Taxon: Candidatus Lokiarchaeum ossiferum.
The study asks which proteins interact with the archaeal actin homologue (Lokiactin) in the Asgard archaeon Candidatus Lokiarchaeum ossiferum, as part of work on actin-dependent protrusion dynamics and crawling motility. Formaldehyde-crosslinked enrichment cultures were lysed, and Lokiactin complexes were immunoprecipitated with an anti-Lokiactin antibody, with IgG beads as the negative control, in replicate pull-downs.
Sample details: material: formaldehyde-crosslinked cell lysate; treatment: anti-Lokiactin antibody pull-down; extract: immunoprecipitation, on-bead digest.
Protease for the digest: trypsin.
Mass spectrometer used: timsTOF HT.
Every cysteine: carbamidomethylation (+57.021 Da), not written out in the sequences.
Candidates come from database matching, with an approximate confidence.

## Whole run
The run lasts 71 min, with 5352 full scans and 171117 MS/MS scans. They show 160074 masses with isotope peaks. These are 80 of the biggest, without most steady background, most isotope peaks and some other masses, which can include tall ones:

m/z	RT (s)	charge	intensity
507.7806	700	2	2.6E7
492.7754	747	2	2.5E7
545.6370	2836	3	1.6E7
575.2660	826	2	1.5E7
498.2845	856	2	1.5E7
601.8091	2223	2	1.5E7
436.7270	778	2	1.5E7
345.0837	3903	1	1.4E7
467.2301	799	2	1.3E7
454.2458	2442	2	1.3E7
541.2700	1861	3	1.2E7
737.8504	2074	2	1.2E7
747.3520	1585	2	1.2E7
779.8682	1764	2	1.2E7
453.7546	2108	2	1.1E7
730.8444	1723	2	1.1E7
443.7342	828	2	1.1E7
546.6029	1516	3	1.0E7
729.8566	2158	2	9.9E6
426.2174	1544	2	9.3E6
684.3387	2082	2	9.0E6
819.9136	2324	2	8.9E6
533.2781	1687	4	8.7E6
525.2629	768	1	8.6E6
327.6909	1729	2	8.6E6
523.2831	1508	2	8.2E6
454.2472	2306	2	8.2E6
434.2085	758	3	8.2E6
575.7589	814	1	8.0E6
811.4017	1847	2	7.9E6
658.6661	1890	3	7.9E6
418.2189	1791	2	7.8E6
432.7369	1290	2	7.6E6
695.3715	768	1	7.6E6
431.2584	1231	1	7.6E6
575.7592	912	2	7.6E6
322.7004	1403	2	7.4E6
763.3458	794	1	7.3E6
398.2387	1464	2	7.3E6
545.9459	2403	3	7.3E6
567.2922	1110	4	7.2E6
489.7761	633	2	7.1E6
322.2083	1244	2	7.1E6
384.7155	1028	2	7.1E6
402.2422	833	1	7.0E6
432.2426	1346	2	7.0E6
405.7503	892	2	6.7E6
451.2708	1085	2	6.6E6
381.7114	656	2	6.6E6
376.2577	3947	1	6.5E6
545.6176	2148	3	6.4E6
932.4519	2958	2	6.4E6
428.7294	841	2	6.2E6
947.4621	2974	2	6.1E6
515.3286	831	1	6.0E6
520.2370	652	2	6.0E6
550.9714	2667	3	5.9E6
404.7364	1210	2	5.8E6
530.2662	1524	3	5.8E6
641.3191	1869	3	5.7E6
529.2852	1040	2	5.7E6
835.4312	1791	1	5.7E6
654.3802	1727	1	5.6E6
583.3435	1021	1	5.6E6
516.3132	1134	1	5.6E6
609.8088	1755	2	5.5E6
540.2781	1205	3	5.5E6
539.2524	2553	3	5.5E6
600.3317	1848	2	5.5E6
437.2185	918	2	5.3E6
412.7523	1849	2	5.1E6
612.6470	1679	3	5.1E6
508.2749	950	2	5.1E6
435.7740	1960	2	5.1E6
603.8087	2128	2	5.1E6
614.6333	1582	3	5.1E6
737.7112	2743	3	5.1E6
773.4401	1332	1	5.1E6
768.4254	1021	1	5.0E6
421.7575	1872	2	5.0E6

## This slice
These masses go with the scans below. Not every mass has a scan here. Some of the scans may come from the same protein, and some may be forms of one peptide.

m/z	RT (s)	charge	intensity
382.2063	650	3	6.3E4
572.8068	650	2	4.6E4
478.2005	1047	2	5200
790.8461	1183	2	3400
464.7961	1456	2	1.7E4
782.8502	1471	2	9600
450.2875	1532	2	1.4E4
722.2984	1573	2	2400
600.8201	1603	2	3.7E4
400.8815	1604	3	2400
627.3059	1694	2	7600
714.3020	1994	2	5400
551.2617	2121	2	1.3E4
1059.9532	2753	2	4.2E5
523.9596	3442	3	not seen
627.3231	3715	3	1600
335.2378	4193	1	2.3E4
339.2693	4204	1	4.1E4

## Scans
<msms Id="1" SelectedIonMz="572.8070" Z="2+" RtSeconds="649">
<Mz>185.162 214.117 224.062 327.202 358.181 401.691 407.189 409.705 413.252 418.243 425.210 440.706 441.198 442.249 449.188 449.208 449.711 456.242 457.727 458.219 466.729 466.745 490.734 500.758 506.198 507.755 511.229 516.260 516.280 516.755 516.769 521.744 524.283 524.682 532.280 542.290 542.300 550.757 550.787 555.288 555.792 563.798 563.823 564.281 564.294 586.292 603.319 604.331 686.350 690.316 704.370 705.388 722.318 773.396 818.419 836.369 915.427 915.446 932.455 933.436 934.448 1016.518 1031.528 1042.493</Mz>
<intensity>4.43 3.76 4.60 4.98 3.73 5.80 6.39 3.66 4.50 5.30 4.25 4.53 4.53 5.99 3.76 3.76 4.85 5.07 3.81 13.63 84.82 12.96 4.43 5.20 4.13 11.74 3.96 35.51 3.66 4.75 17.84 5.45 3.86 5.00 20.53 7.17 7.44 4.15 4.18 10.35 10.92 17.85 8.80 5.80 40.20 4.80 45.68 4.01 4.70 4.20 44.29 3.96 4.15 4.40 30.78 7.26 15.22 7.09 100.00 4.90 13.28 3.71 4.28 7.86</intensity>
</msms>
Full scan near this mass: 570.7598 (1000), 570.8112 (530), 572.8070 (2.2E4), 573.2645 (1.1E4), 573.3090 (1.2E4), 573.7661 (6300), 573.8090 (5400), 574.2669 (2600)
Ion assignments: nothing assigned
ID: not identified

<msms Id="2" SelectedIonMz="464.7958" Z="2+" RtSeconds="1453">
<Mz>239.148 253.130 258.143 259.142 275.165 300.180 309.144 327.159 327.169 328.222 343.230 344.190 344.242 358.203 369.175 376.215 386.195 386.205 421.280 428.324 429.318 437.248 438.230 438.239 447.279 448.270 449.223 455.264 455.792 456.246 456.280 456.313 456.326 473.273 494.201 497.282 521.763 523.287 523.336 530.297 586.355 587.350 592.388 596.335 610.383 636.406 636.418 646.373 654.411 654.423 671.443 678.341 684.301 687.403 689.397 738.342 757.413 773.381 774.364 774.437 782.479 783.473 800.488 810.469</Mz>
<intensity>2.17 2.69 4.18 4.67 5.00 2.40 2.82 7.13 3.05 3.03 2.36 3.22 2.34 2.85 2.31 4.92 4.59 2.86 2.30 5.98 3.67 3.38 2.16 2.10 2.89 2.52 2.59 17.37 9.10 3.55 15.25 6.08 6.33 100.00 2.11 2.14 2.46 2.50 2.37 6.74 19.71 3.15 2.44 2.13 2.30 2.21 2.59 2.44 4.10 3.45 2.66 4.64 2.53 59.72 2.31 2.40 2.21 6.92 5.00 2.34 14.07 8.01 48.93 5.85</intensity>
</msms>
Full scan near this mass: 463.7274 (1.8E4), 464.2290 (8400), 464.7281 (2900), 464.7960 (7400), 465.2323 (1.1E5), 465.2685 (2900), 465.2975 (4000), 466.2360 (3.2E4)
Ion assignments: y3 at 376.22 | y4 at 473.27 | y5 at 586.36 | y6 at 687.40 | y7 at 800.49 | b3 at 343.23 | b4 at 456.31 | b6 at 654.42 | b7 at 782.48 | y2-NH3 at 258.14 | y3-H2O at 358.20 | y4-H2O at 455.26 | y4-NH3 at 456.25 | y7-NH3 at 783.47 | b6-H2O at 636.41 | a4 at 428.32 | p-H2O++ at 455.79 | p-NH3++ at 456.28 | internal LTI at 328.22
ID: KLTIPTQK
Conf.: 0.99

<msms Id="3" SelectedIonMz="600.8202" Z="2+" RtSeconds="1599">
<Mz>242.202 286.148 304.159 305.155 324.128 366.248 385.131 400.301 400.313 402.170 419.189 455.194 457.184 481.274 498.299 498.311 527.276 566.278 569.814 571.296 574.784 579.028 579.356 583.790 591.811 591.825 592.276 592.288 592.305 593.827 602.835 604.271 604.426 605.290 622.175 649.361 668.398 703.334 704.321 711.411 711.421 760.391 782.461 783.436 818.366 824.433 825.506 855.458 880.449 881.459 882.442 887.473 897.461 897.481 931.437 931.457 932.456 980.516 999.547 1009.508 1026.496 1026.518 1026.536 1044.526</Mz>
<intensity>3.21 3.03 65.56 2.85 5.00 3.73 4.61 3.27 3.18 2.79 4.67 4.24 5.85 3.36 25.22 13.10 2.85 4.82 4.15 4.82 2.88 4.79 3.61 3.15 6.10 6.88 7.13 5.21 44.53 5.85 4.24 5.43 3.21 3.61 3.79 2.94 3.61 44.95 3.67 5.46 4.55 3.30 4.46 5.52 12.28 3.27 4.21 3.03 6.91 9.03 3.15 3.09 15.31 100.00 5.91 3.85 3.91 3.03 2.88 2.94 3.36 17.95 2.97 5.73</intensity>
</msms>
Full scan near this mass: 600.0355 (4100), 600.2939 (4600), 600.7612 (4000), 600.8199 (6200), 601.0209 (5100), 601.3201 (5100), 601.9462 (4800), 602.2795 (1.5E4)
Ion assignments: y2 at 304.16 | y3 at 419.19 | y5 at 604.27 | y6 at 703.33 | y7 at 818.37 | y8 at 931.46 | y9 at 1044.53 | b4 at 498.30 | b6 at 711.41 | b7 at 782.46 | b8 at 897.48 | b9 at 1026.52 | y2-H2O at 286.15 | b3-NH3 at 366.25 | b4-NH3 at 481.27 | b5-H2O at 579.36 | b8-NH3 at 880.45 | b9-NH3 at 1009.51 | a2 at 242.20 | p-H2O++ at 591.81 | p-NH3++ at 592.31 | y8 13C at 932.46
ID: RLIDVNADER
Conf.: 0.99

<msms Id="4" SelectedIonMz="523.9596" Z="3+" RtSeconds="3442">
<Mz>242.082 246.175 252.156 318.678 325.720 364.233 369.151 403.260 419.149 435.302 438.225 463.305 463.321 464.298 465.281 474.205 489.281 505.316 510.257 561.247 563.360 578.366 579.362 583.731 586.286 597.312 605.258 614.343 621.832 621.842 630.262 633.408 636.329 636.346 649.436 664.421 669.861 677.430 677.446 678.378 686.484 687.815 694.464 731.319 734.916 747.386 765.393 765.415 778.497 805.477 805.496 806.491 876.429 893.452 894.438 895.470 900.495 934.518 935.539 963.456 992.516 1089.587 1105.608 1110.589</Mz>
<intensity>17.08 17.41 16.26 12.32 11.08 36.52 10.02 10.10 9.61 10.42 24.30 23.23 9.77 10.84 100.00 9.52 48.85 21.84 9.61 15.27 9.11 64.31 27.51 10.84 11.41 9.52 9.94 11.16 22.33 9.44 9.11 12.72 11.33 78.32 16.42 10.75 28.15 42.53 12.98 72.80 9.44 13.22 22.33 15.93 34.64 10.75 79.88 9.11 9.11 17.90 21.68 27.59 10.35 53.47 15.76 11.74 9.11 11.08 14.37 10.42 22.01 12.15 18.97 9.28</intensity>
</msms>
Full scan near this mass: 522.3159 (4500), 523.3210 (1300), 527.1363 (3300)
Ion assignments: y4 at 489.28 | y5 at 636.35 | y5++ at 318.68 | y6 at 765.39 | y7 at 893.45 | y8 at 992.52 | y9 at 1105.61 | y10++ at 621.83 | y11++ at 678.38 | y12++ at 734.92 | b4 at 465.28 | b5 at 578.37 | b6 at 677.43 | b7 at 805.50 | y6-H2O at 747.39 | y7-NH3 at 876.43 | y7-H2O++ at 438.23 | y11-NH3++ at 669.86 | a6 at 649.44 | internal IIH at 364.23 | internal IHLV at 463.31
ID: TIIHLVQEFGWVK
Conf.: 0.99

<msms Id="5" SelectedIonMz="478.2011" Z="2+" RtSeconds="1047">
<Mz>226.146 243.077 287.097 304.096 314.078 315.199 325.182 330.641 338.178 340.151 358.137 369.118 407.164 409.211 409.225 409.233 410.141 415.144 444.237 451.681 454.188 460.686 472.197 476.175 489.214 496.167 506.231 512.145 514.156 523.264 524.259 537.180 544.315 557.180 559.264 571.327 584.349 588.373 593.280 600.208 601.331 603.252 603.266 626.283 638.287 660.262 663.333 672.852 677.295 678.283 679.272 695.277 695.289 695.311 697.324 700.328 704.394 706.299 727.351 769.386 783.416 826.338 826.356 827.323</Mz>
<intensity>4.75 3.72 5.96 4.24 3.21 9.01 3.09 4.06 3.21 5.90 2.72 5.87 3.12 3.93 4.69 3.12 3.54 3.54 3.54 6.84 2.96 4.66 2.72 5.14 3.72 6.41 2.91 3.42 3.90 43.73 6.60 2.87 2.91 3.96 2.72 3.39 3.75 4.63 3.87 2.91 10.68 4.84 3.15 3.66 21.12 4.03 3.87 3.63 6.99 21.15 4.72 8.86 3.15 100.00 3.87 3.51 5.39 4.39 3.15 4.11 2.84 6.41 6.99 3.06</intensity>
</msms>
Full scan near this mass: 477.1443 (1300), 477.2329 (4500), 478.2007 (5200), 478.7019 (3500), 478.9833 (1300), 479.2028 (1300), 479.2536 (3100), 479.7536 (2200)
Ion assignments: y2 at 338.18 | y3 at 409.23 | y4 at 523.26 | y5 at 638.29 | y6 at 695.31 | y7 at 826.36 | y4-NH3 at 506.23 | y6-H2O at 677.30 | y6-NH3 at 678.28 | b2-H2O at 243.08 | b6-H2O at 600.21 | internal GDN at 287.10 | internal MGD at 304.10 | internal GDNA at 358.14
ID: EMGDNAYR
Conf.: 0.99

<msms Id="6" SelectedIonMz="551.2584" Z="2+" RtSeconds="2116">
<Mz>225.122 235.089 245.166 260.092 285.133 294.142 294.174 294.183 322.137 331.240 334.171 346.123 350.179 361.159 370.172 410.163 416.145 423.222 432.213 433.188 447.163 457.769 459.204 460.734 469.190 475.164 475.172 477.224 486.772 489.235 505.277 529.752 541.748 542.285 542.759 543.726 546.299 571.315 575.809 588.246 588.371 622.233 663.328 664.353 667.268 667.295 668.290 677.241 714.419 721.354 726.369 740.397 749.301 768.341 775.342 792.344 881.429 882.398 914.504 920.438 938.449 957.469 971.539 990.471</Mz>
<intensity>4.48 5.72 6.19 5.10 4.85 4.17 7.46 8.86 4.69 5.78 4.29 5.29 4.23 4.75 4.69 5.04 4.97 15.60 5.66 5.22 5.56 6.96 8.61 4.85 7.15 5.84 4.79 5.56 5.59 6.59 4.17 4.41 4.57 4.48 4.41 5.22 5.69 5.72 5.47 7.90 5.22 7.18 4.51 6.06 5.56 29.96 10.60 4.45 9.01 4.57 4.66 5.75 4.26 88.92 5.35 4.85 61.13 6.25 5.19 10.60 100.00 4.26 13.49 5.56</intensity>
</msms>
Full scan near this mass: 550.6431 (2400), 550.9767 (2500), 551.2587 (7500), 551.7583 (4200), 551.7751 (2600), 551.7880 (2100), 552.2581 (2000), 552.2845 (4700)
Ion assignments: y2 at 294.18 | y3 at 423.22 | y5 at 667.30 | y6 at 768.34 | y7 at 881.43 | y8 at 938.45 | b3 at 334.17 | y7-H2O++ at 432.21 | y8-H2O at 920.44 | internal TDE at 346.12 | internal TDEE at 475.17
ID: YGLTDEEFK
Conf.: 0.99

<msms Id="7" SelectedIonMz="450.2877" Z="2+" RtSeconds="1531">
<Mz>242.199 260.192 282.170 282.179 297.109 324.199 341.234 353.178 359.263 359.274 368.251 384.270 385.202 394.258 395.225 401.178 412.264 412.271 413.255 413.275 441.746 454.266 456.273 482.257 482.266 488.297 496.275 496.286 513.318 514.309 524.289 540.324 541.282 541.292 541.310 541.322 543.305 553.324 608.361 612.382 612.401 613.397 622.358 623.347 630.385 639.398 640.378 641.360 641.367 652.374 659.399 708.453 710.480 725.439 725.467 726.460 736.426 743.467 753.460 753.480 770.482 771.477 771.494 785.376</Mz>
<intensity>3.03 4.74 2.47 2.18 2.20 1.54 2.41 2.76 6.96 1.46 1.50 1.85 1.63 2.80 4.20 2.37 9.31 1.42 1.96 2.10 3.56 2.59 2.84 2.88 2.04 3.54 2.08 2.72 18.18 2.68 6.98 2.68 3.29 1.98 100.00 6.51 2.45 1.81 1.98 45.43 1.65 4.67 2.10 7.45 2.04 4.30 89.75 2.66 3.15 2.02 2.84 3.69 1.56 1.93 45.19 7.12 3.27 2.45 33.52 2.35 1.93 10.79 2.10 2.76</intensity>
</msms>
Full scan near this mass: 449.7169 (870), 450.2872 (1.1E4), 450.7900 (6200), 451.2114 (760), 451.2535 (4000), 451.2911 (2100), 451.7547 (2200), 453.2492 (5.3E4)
Ion assignments: y2 at 260.19 | y3 at 359.26 | y6 at 630.39 | y7 at 743.47 | b3 at 341.23 | b4 at 412.26 | b5 at 541.31 | b6 at 640.38 | b7 at 753.46 | y6-H2O at 612.38 | y7-H2O at 725.47 | b3-NH3 at 324.20 | b4-H2O at 394.26 | b5-NH3 at 524.29 | b6-H2O at 622.36 | b6-NH3 at 623.35 | b7-NH3 at 736.43 | a2 at 242.20 | a4 at 384.27 | a5 at 513.32
ID: RLAAEVLK
Conf.: 0.99

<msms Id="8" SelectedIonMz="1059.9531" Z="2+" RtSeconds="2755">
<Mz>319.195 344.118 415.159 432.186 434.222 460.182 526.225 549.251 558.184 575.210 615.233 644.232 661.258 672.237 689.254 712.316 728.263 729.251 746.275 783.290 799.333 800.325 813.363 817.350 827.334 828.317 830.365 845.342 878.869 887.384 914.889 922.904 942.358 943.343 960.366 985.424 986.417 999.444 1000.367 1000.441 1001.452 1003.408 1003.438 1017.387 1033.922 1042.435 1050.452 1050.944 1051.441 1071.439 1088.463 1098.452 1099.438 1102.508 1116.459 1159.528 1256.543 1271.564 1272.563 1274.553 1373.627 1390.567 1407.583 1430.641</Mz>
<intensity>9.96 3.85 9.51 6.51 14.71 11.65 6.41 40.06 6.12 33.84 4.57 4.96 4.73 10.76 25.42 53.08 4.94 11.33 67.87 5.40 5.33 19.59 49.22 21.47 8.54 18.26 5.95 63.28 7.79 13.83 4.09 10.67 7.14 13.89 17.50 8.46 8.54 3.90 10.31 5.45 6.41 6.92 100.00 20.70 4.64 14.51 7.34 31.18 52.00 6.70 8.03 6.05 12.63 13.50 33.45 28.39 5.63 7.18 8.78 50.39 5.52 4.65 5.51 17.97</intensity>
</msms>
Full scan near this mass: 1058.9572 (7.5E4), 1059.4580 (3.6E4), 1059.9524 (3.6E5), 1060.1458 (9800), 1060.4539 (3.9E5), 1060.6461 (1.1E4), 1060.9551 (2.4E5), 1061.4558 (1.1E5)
Ion assignments: nothing assigned
ID: unknown

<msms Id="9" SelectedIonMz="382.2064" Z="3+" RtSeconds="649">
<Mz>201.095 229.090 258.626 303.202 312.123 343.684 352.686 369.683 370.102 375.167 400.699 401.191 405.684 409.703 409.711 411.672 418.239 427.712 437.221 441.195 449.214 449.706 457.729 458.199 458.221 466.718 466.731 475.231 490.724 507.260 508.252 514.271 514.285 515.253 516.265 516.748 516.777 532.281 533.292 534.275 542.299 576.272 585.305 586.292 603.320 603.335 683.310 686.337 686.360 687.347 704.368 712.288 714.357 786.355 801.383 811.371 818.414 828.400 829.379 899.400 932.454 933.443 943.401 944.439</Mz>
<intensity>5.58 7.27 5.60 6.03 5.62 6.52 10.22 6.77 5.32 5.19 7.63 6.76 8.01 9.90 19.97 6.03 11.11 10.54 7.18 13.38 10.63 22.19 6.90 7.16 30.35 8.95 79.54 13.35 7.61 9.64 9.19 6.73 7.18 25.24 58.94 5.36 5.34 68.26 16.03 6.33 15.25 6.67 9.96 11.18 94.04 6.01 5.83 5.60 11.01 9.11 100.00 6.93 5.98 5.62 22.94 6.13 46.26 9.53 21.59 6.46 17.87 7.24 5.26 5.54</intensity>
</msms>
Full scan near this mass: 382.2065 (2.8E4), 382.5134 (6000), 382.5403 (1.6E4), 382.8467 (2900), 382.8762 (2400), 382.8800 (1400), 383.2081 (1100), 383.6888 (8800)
Ion assignments: y5 at 576.27 | y6 at 704.37 | y6++ at 352.69 | y7 at 818.41 | y7++ at 409.71 | y8 at 932.45 | y8++ at 466.73 | y6-H2O at 686.36 | y6-NH3 at 687.35 | y6-H2O++ at 343.68 | y7-NH3 at 801.38 | y7-H2O++ at 400.70 | y7-NH3++ at 401.19 | y8-H2O++ at 457.73 | y8-NH3++ at 458.22 | y9-H2O++ at 514.27
ID: VINNKGWGEK
Conf.: 0.45
Runners-up: other (0.55)

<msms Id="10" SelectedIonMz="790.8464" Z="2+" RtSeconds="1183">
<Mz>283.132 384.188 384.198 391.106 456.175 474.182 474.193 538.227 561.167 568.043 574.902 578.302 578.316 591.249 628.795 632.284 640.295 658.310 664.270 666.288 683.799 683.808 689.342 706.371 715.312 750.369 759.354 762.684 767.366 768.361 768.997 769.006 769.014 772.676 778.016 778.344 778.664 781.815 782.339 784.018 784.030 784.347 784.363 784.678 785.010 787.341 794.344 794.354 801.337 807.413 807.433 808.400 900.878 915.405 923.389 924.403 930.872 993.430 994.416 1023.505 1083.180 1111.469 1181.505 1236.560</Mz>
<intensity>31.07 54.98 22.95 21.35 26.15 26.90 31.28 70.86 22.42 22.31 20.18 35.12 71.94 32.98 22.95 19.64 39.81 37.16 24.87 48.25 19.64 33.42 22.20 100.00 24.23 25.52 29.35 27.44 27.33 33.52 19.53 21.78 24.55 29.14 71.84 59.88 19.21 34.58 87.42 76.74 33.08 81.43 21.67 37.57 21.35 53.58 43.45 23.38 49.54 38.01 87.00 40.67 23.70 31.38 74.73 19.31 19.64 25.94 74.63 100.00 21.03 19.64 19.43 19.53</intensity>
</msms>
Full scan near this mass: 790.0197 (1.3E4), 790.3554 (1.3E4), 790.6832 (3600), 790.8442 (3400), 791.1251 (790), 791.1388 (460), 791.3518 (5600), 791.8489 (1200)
Ion assignments: y4 at 538.23 | y5 at 666.29 | y6 at 794.34 | y7 at 923.39 | y8 at 994.42 | y10 at 1236.56 | b4 at 474.18 | b6 at 658.31 | b7 at 787.34 | b8 at 915.41 | b4-H2O at 456.18 | b6-H2O at 640.30 | a7 at 759.35 | p-NH3++ at 782.34
ID: SQEELAEQQSM[+15.9949]ER
Conf.: 0.99
Looks chimeric with: APNTPASGANGDGSM[+15.9949]SQTQSGSTVK/3 at m/z 789.35, with b4 at 384.19 | y6 at 578.32 | y7 at 706.37 | b9 at 767.37

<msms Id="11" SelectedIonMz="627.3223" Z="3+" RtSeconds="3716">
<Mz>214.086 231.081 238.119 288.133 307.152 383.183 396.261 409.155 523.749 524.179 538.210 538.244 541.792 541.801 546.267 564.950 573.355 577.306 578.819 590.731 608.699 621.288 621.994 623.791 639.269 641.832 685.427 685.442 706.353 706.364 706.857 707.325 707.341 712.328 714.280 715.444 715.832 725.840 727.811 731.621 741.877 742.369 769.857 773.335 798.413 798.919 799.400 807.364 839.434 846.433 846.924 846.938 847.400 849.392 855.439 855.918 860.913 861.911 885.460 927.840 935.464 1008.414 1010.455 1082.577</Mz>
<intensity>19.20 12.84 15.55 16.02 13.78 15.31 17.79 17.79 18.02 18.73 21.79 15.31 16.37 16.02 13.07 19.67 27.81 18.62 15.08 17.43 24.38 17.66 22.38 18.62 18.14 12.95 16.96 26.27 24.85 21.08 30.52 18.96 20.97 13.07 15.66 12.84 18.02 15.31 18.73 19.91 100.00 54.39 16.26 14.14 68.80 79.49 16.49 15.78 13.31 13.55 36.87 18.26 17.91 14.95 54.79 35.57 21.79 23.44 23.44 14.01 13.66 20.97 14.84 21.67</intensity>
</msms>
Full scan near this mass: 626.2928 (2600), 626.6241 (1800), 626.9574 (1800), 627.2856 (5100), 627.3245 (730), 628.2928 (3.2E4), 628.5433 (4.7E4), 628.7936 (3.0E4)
Ion assignments: y6 at 685.44 | y9 at 1082.58 | y9++ at 541.79 | y10++ at 577.31 | y11++ at 641.83 | y12++ at 706.35 | y13++ at 741.88 | y15++ at 855.44 | b8 at 798.41 | b9 at 935.46 | y15-H2O++ at 846.43 | y15-NH3++ at 846.92 | b10-H2O++ at 523.75 | y12++ 13C at 706.86 | y15-H2O++ 13C at 846.94
ID: GINLAEEAHEMLVQIGR
Conf.: 0.99

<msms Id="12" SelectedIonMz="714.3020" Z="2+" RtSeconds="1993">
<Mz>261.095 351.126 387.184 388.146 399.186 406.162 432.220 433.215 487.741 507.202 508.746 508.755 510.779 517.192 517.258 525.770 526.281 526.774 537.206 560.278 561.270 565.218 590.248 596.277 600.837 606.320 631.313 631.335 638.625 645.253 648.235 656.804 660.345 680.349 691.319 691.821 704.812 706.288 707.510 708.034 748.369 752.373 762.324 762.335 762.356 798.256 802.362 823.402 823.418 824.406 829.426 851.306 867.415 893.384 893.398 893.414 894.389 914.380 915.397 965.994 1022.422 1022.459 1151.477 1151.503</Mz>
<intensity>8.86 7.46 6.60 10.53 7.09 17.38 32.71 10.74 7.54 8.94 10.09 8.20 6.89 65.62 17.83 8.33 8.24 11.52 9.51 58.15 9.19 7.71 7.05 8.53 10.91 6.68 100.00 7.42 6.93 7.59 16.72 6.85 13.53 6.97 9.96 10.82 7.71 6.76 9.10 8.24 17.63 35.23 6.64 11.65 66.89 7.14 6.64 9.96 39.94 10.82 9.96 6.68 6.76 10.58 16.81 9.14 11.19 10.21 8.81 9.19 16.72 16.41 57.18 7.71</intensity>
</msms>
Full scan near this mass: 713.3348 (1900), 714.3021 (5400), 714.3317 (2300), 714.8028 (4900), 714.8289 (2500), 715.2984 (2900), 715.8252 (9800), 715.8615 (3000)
Ion assignments: y3 at 432.22 | y4 at 560.28 | y5 at 631.31 | y6 at 762.36 | y7 at 893.40 | y9 at 1151.48 | b3 at 406.16 | b3-H2O at 388.15 | b4-H2O at 517.19 | b5-H2O at 648.24
ID: EFEEMMAQQER
Conf.: 0.99

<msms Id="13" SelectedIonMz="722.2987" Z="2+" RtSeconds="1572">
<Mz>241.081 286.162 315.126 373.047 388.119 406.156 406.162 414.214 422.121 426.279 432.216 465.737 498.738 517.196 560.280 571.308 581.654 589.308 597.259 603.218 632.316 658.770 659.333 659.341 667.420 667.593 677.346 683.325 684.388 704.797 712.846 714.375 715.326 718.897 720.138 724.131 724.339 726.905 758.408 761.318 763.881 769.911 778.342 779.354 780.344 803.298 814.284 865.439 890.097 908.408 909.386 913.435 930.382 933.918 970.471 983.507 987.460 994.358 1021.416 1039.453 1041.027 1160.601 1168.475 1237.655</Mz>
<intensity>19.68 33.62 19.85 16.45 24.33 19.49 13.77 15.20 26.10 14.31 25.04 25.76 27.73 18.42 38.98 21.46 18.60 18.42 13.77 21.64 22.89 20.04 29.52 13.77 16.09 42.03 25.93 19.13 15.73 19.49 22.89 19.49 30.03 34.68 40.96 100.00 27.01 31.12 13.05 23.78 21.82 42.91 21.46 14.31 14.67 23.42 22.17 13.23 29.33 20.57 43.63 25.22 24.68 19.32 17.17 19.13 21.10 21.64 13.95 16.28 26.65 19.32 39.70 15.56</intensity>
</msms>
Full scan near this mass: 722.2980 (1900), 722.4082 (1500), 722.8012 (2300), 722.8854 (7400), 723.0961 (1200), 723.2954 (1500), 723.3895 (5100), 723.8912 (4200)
Relative to scan 12, the neutral mass is about 15.99 Da heavier. Recurring here: that scan's b3, y3 and y4. Moved by the same mass: scan 12's y6 to 778.34, y7 to 909.39.
Ion assignments: y3 at 432.22 | y4 at 560.28 | y6 at 778.34 | y7 at 909.39 | b3 at 406.16 | y3-H2O at 414.21 | y6-NH3 at 761.32 | y8-NH3 at 1021.42 | b4-H2O at 517.20 | b8-H2O at 994.36
ID: EFEEMM[+15.9949]AQQER
Conf.: 0.95

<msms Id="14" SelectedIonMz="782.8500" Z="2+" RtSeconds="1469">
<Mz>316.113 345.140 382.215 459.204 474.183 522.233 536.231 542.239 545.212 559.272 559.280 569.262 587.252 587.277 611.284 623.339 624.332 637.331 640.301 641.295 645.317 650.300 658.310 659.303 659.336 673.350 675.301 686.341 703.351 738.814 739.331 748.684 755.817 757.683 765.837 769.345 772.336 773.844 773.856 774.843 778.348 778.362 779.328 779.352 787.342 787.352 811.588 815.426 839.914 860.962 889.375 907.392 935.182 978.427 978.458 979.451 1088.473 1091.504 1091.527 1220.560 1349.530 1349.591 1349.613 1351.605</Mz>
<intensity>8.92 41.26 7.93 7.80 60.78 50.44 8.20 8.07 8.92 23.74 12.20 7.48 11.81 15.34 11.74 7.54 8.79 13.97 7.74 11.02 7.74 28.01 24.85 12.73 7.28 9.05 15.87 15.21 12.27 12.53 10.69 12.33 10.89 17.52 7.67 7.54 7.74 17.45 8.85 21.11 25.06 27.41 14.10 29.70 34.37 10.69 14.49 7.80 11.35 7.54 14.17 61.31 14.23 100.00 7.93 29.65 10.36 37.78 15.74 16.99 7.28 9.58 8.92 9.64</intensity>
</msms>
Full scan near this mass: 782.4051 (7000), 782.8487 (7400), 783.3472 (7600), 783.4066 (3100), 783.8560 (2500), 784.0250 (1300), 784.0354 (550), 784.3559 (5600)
Against scan 10, the neutral mass is about 15.99 Da lighter. The peaks in common include that scan's b4, b6 and b7. Moved by the same mass: scan 10's y4 to 522.23, y6 to 778.35, y7 to 907.39, y8 to 978.43, y10 to 1220.56.
Ion assignments: y4 at 522.23 | y6 at 778.35 | y7 at 907.39 | y8 at 978.43 | y9 at 1091.50 | y10 at 1220.56 | y11 at 1349.59 | y11++ at 675.30 | y12++ at 739.33 | b3 at 345.14 | b4 at 474.18 | b6 at 658.31 | b7 at 787.35 | y7-H2O at 889.38 | b5-H2O at 569.26 | p-H2O++ at 773.84
ID: SQEELAEQQSMER
Conf.: 0.99

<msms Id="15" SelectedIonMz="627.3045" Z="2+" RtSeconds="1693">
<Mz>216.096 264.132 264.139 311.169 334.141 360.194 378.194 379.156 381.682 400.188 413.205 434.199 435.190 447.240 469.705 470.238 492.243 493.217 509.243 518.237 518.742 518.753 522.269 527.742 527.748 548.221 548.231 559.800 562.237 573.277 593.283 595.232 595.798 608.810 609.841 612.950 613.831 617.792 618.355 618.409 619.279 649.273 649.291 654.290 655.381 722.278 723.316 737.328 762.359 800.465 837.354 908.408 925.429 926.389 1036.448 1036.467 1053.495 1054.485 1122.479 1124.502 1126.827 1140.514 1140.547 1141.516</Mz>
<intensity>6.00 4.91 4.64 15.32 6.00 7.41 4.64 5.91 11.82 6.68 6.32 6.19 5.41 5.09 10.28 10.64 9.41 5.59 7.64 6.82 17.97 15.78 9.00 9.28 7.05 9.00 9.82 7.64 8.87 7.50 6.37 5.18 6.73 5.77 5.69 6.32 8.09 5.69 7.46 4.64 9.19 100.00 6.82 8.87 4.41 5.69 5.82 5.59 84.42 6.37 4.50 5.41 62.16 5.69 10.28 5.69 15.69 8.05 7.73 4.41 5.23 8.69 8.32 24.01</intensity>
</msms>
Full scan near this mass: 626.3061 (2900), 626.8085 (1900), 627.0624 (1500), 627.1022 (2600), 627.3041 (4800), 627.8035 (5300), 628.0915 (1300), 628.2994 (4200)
Ion assignments: y4 at 548.23 | y5 at 649.27 | y6 at 762.36 | y6++ at 381.68 | y7 at 925.43 | y8 at 1053.50 | y9 at 1140.51 | b4 at 492.24 | y7-NH3 at 908.41 | y8-NH3 at 1036.47 | y8-H2O++ at 518.24 | y8-NH3++ at 518.74 | b3-H2O at 311.17 | internal SQ at 216.10
ID: ISQYLTDEER
Conf.: 0.99

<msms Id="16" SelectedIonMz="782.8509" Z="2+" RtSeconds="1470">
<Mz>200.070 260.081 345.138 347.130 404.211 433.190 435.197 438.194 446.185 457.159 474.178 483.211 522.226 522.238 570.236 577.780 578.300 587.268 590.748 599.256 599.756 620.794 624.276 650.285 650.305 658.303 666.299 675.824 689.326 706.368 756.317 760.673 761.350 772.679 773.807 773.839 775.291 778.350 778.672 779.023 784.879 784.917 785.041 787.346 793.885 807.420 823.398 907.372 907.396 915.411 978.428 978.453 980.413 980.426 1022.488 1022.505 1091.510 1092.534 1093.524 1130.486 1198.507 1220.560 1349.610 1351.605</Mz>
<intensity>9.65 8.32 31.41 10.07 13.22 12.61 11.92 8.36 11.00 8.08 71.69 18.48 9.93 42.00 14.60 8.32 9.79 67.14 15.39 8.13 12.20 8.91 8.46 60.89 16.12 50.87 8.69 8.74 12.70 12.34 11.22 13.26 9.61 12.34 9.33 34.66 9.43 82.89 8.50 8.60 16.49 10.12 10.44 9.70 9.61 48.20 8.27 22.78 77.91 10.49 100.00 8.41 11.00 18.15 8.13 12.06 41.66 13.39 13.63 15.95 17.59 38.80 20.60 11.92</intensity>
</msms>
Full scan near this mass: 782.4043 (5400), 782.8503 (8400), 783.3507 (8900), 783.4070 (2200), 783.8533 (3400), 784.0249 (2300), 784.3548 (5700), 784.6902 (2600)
Same precursor as scan 14 and at about the same time. The peaks in common include that scan's b7, y4, y6, y7, y8, y9, y10 and y11.
Ion assignments: y3 at 435.20 | y4 at 522.24 | y5 at 650.29 | y6 at 778.35 | y7 at 907.40 | y8 at 978.43 | y9 at 1091.51 | y10 at 1220.56 | y11 at 1349.61 | b3 at 345.14 | b4 at 474.18 | b5 at 587.27 | b6 at 658.30 | b7 at 787.35 | b8 at 915.41 | b10 at 1130.49 | y11-H2O++ at 666.30 | b4-NH3 at 457.16 | b5-NH3 at 570.24 | a4 at 446.19 | p-H2O++ at 773.84
ID: SQEELAEQQSMER
Conf.: 0.99

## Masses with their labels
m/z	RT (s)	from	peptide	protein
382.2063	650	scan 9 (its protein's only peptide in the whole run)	VINNKGWGEK (only a guess)	Peptidase C45 hydrolase domain-containing protein (A0ABY6I010), if the peptide is right (rests on one peptide)
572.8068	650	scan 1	no label	-
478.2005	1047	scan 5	EMGDNAYR	Tetratricopeptide repeat protein (A0ABY6HYW2)
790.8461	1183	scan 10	SQEELAEQQSM[+15.9949]ER	Tetratricopeptide repeat protein (A0ABY6HYW2)
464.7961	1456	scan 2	KLTIPTQK	rps10
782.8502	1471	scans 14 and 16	SQEELAEQQSMER	Tetratricopeptide repeat protein (A0ABY6HYW2)
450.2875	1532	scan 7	RLAAEVLK	rpl19e
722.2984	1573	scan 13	EFEEMM[+15.9949]AQQER	Tetratricopeptide repeat protein (A0ABY6HYW2)
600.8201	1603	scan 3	RLIDVNADER	rps10
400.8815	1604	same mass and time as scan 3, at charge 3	RLIDVNADER	rps10
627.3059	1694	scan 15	ISQYLTDEER	Tetratricopeptide repeat protein (A0ABY6HYW2)
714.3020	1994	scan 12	EFEEMMAQQER	Tetratricopeptide repeat protein (A0ABY6HYW2)
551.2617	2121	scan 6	YGLTDEEFK	Transcription regulator TrmB N-terminal domain-containing protein (A0ABY6HQY6)
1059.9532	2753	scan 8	no label	-
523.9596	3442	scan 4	TIIHLVQEFGWVK	Tetratricopeptide repeat protein (A0ABY6HYW2)
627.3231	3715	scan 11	GINLAEEAHEMLVQIGR	Tetratricopeptide repeat protein (A0ABY6HYW2)
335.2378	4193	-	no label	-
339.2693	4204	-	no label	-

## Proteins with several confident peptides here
- Scans 2 and 3: 2 peptides of Small ribosomal subunit protein uS10 (rps10, A0ABY6HK25). These scans cover residues 44-51 and 71-80 of its 101 residues.
- Scans 4, 5, 10, 11, 12, 13, 14, 15 and 16: 6 peptides of Tetratricopeptide repeat protein (NEF87_004034, A0ABY6HYW2). These scans cover residues 1986-1996, 2000-2012, 2021-2028, 2126-2138, 2192-2208 and 2244-2253 of its 2274 residues.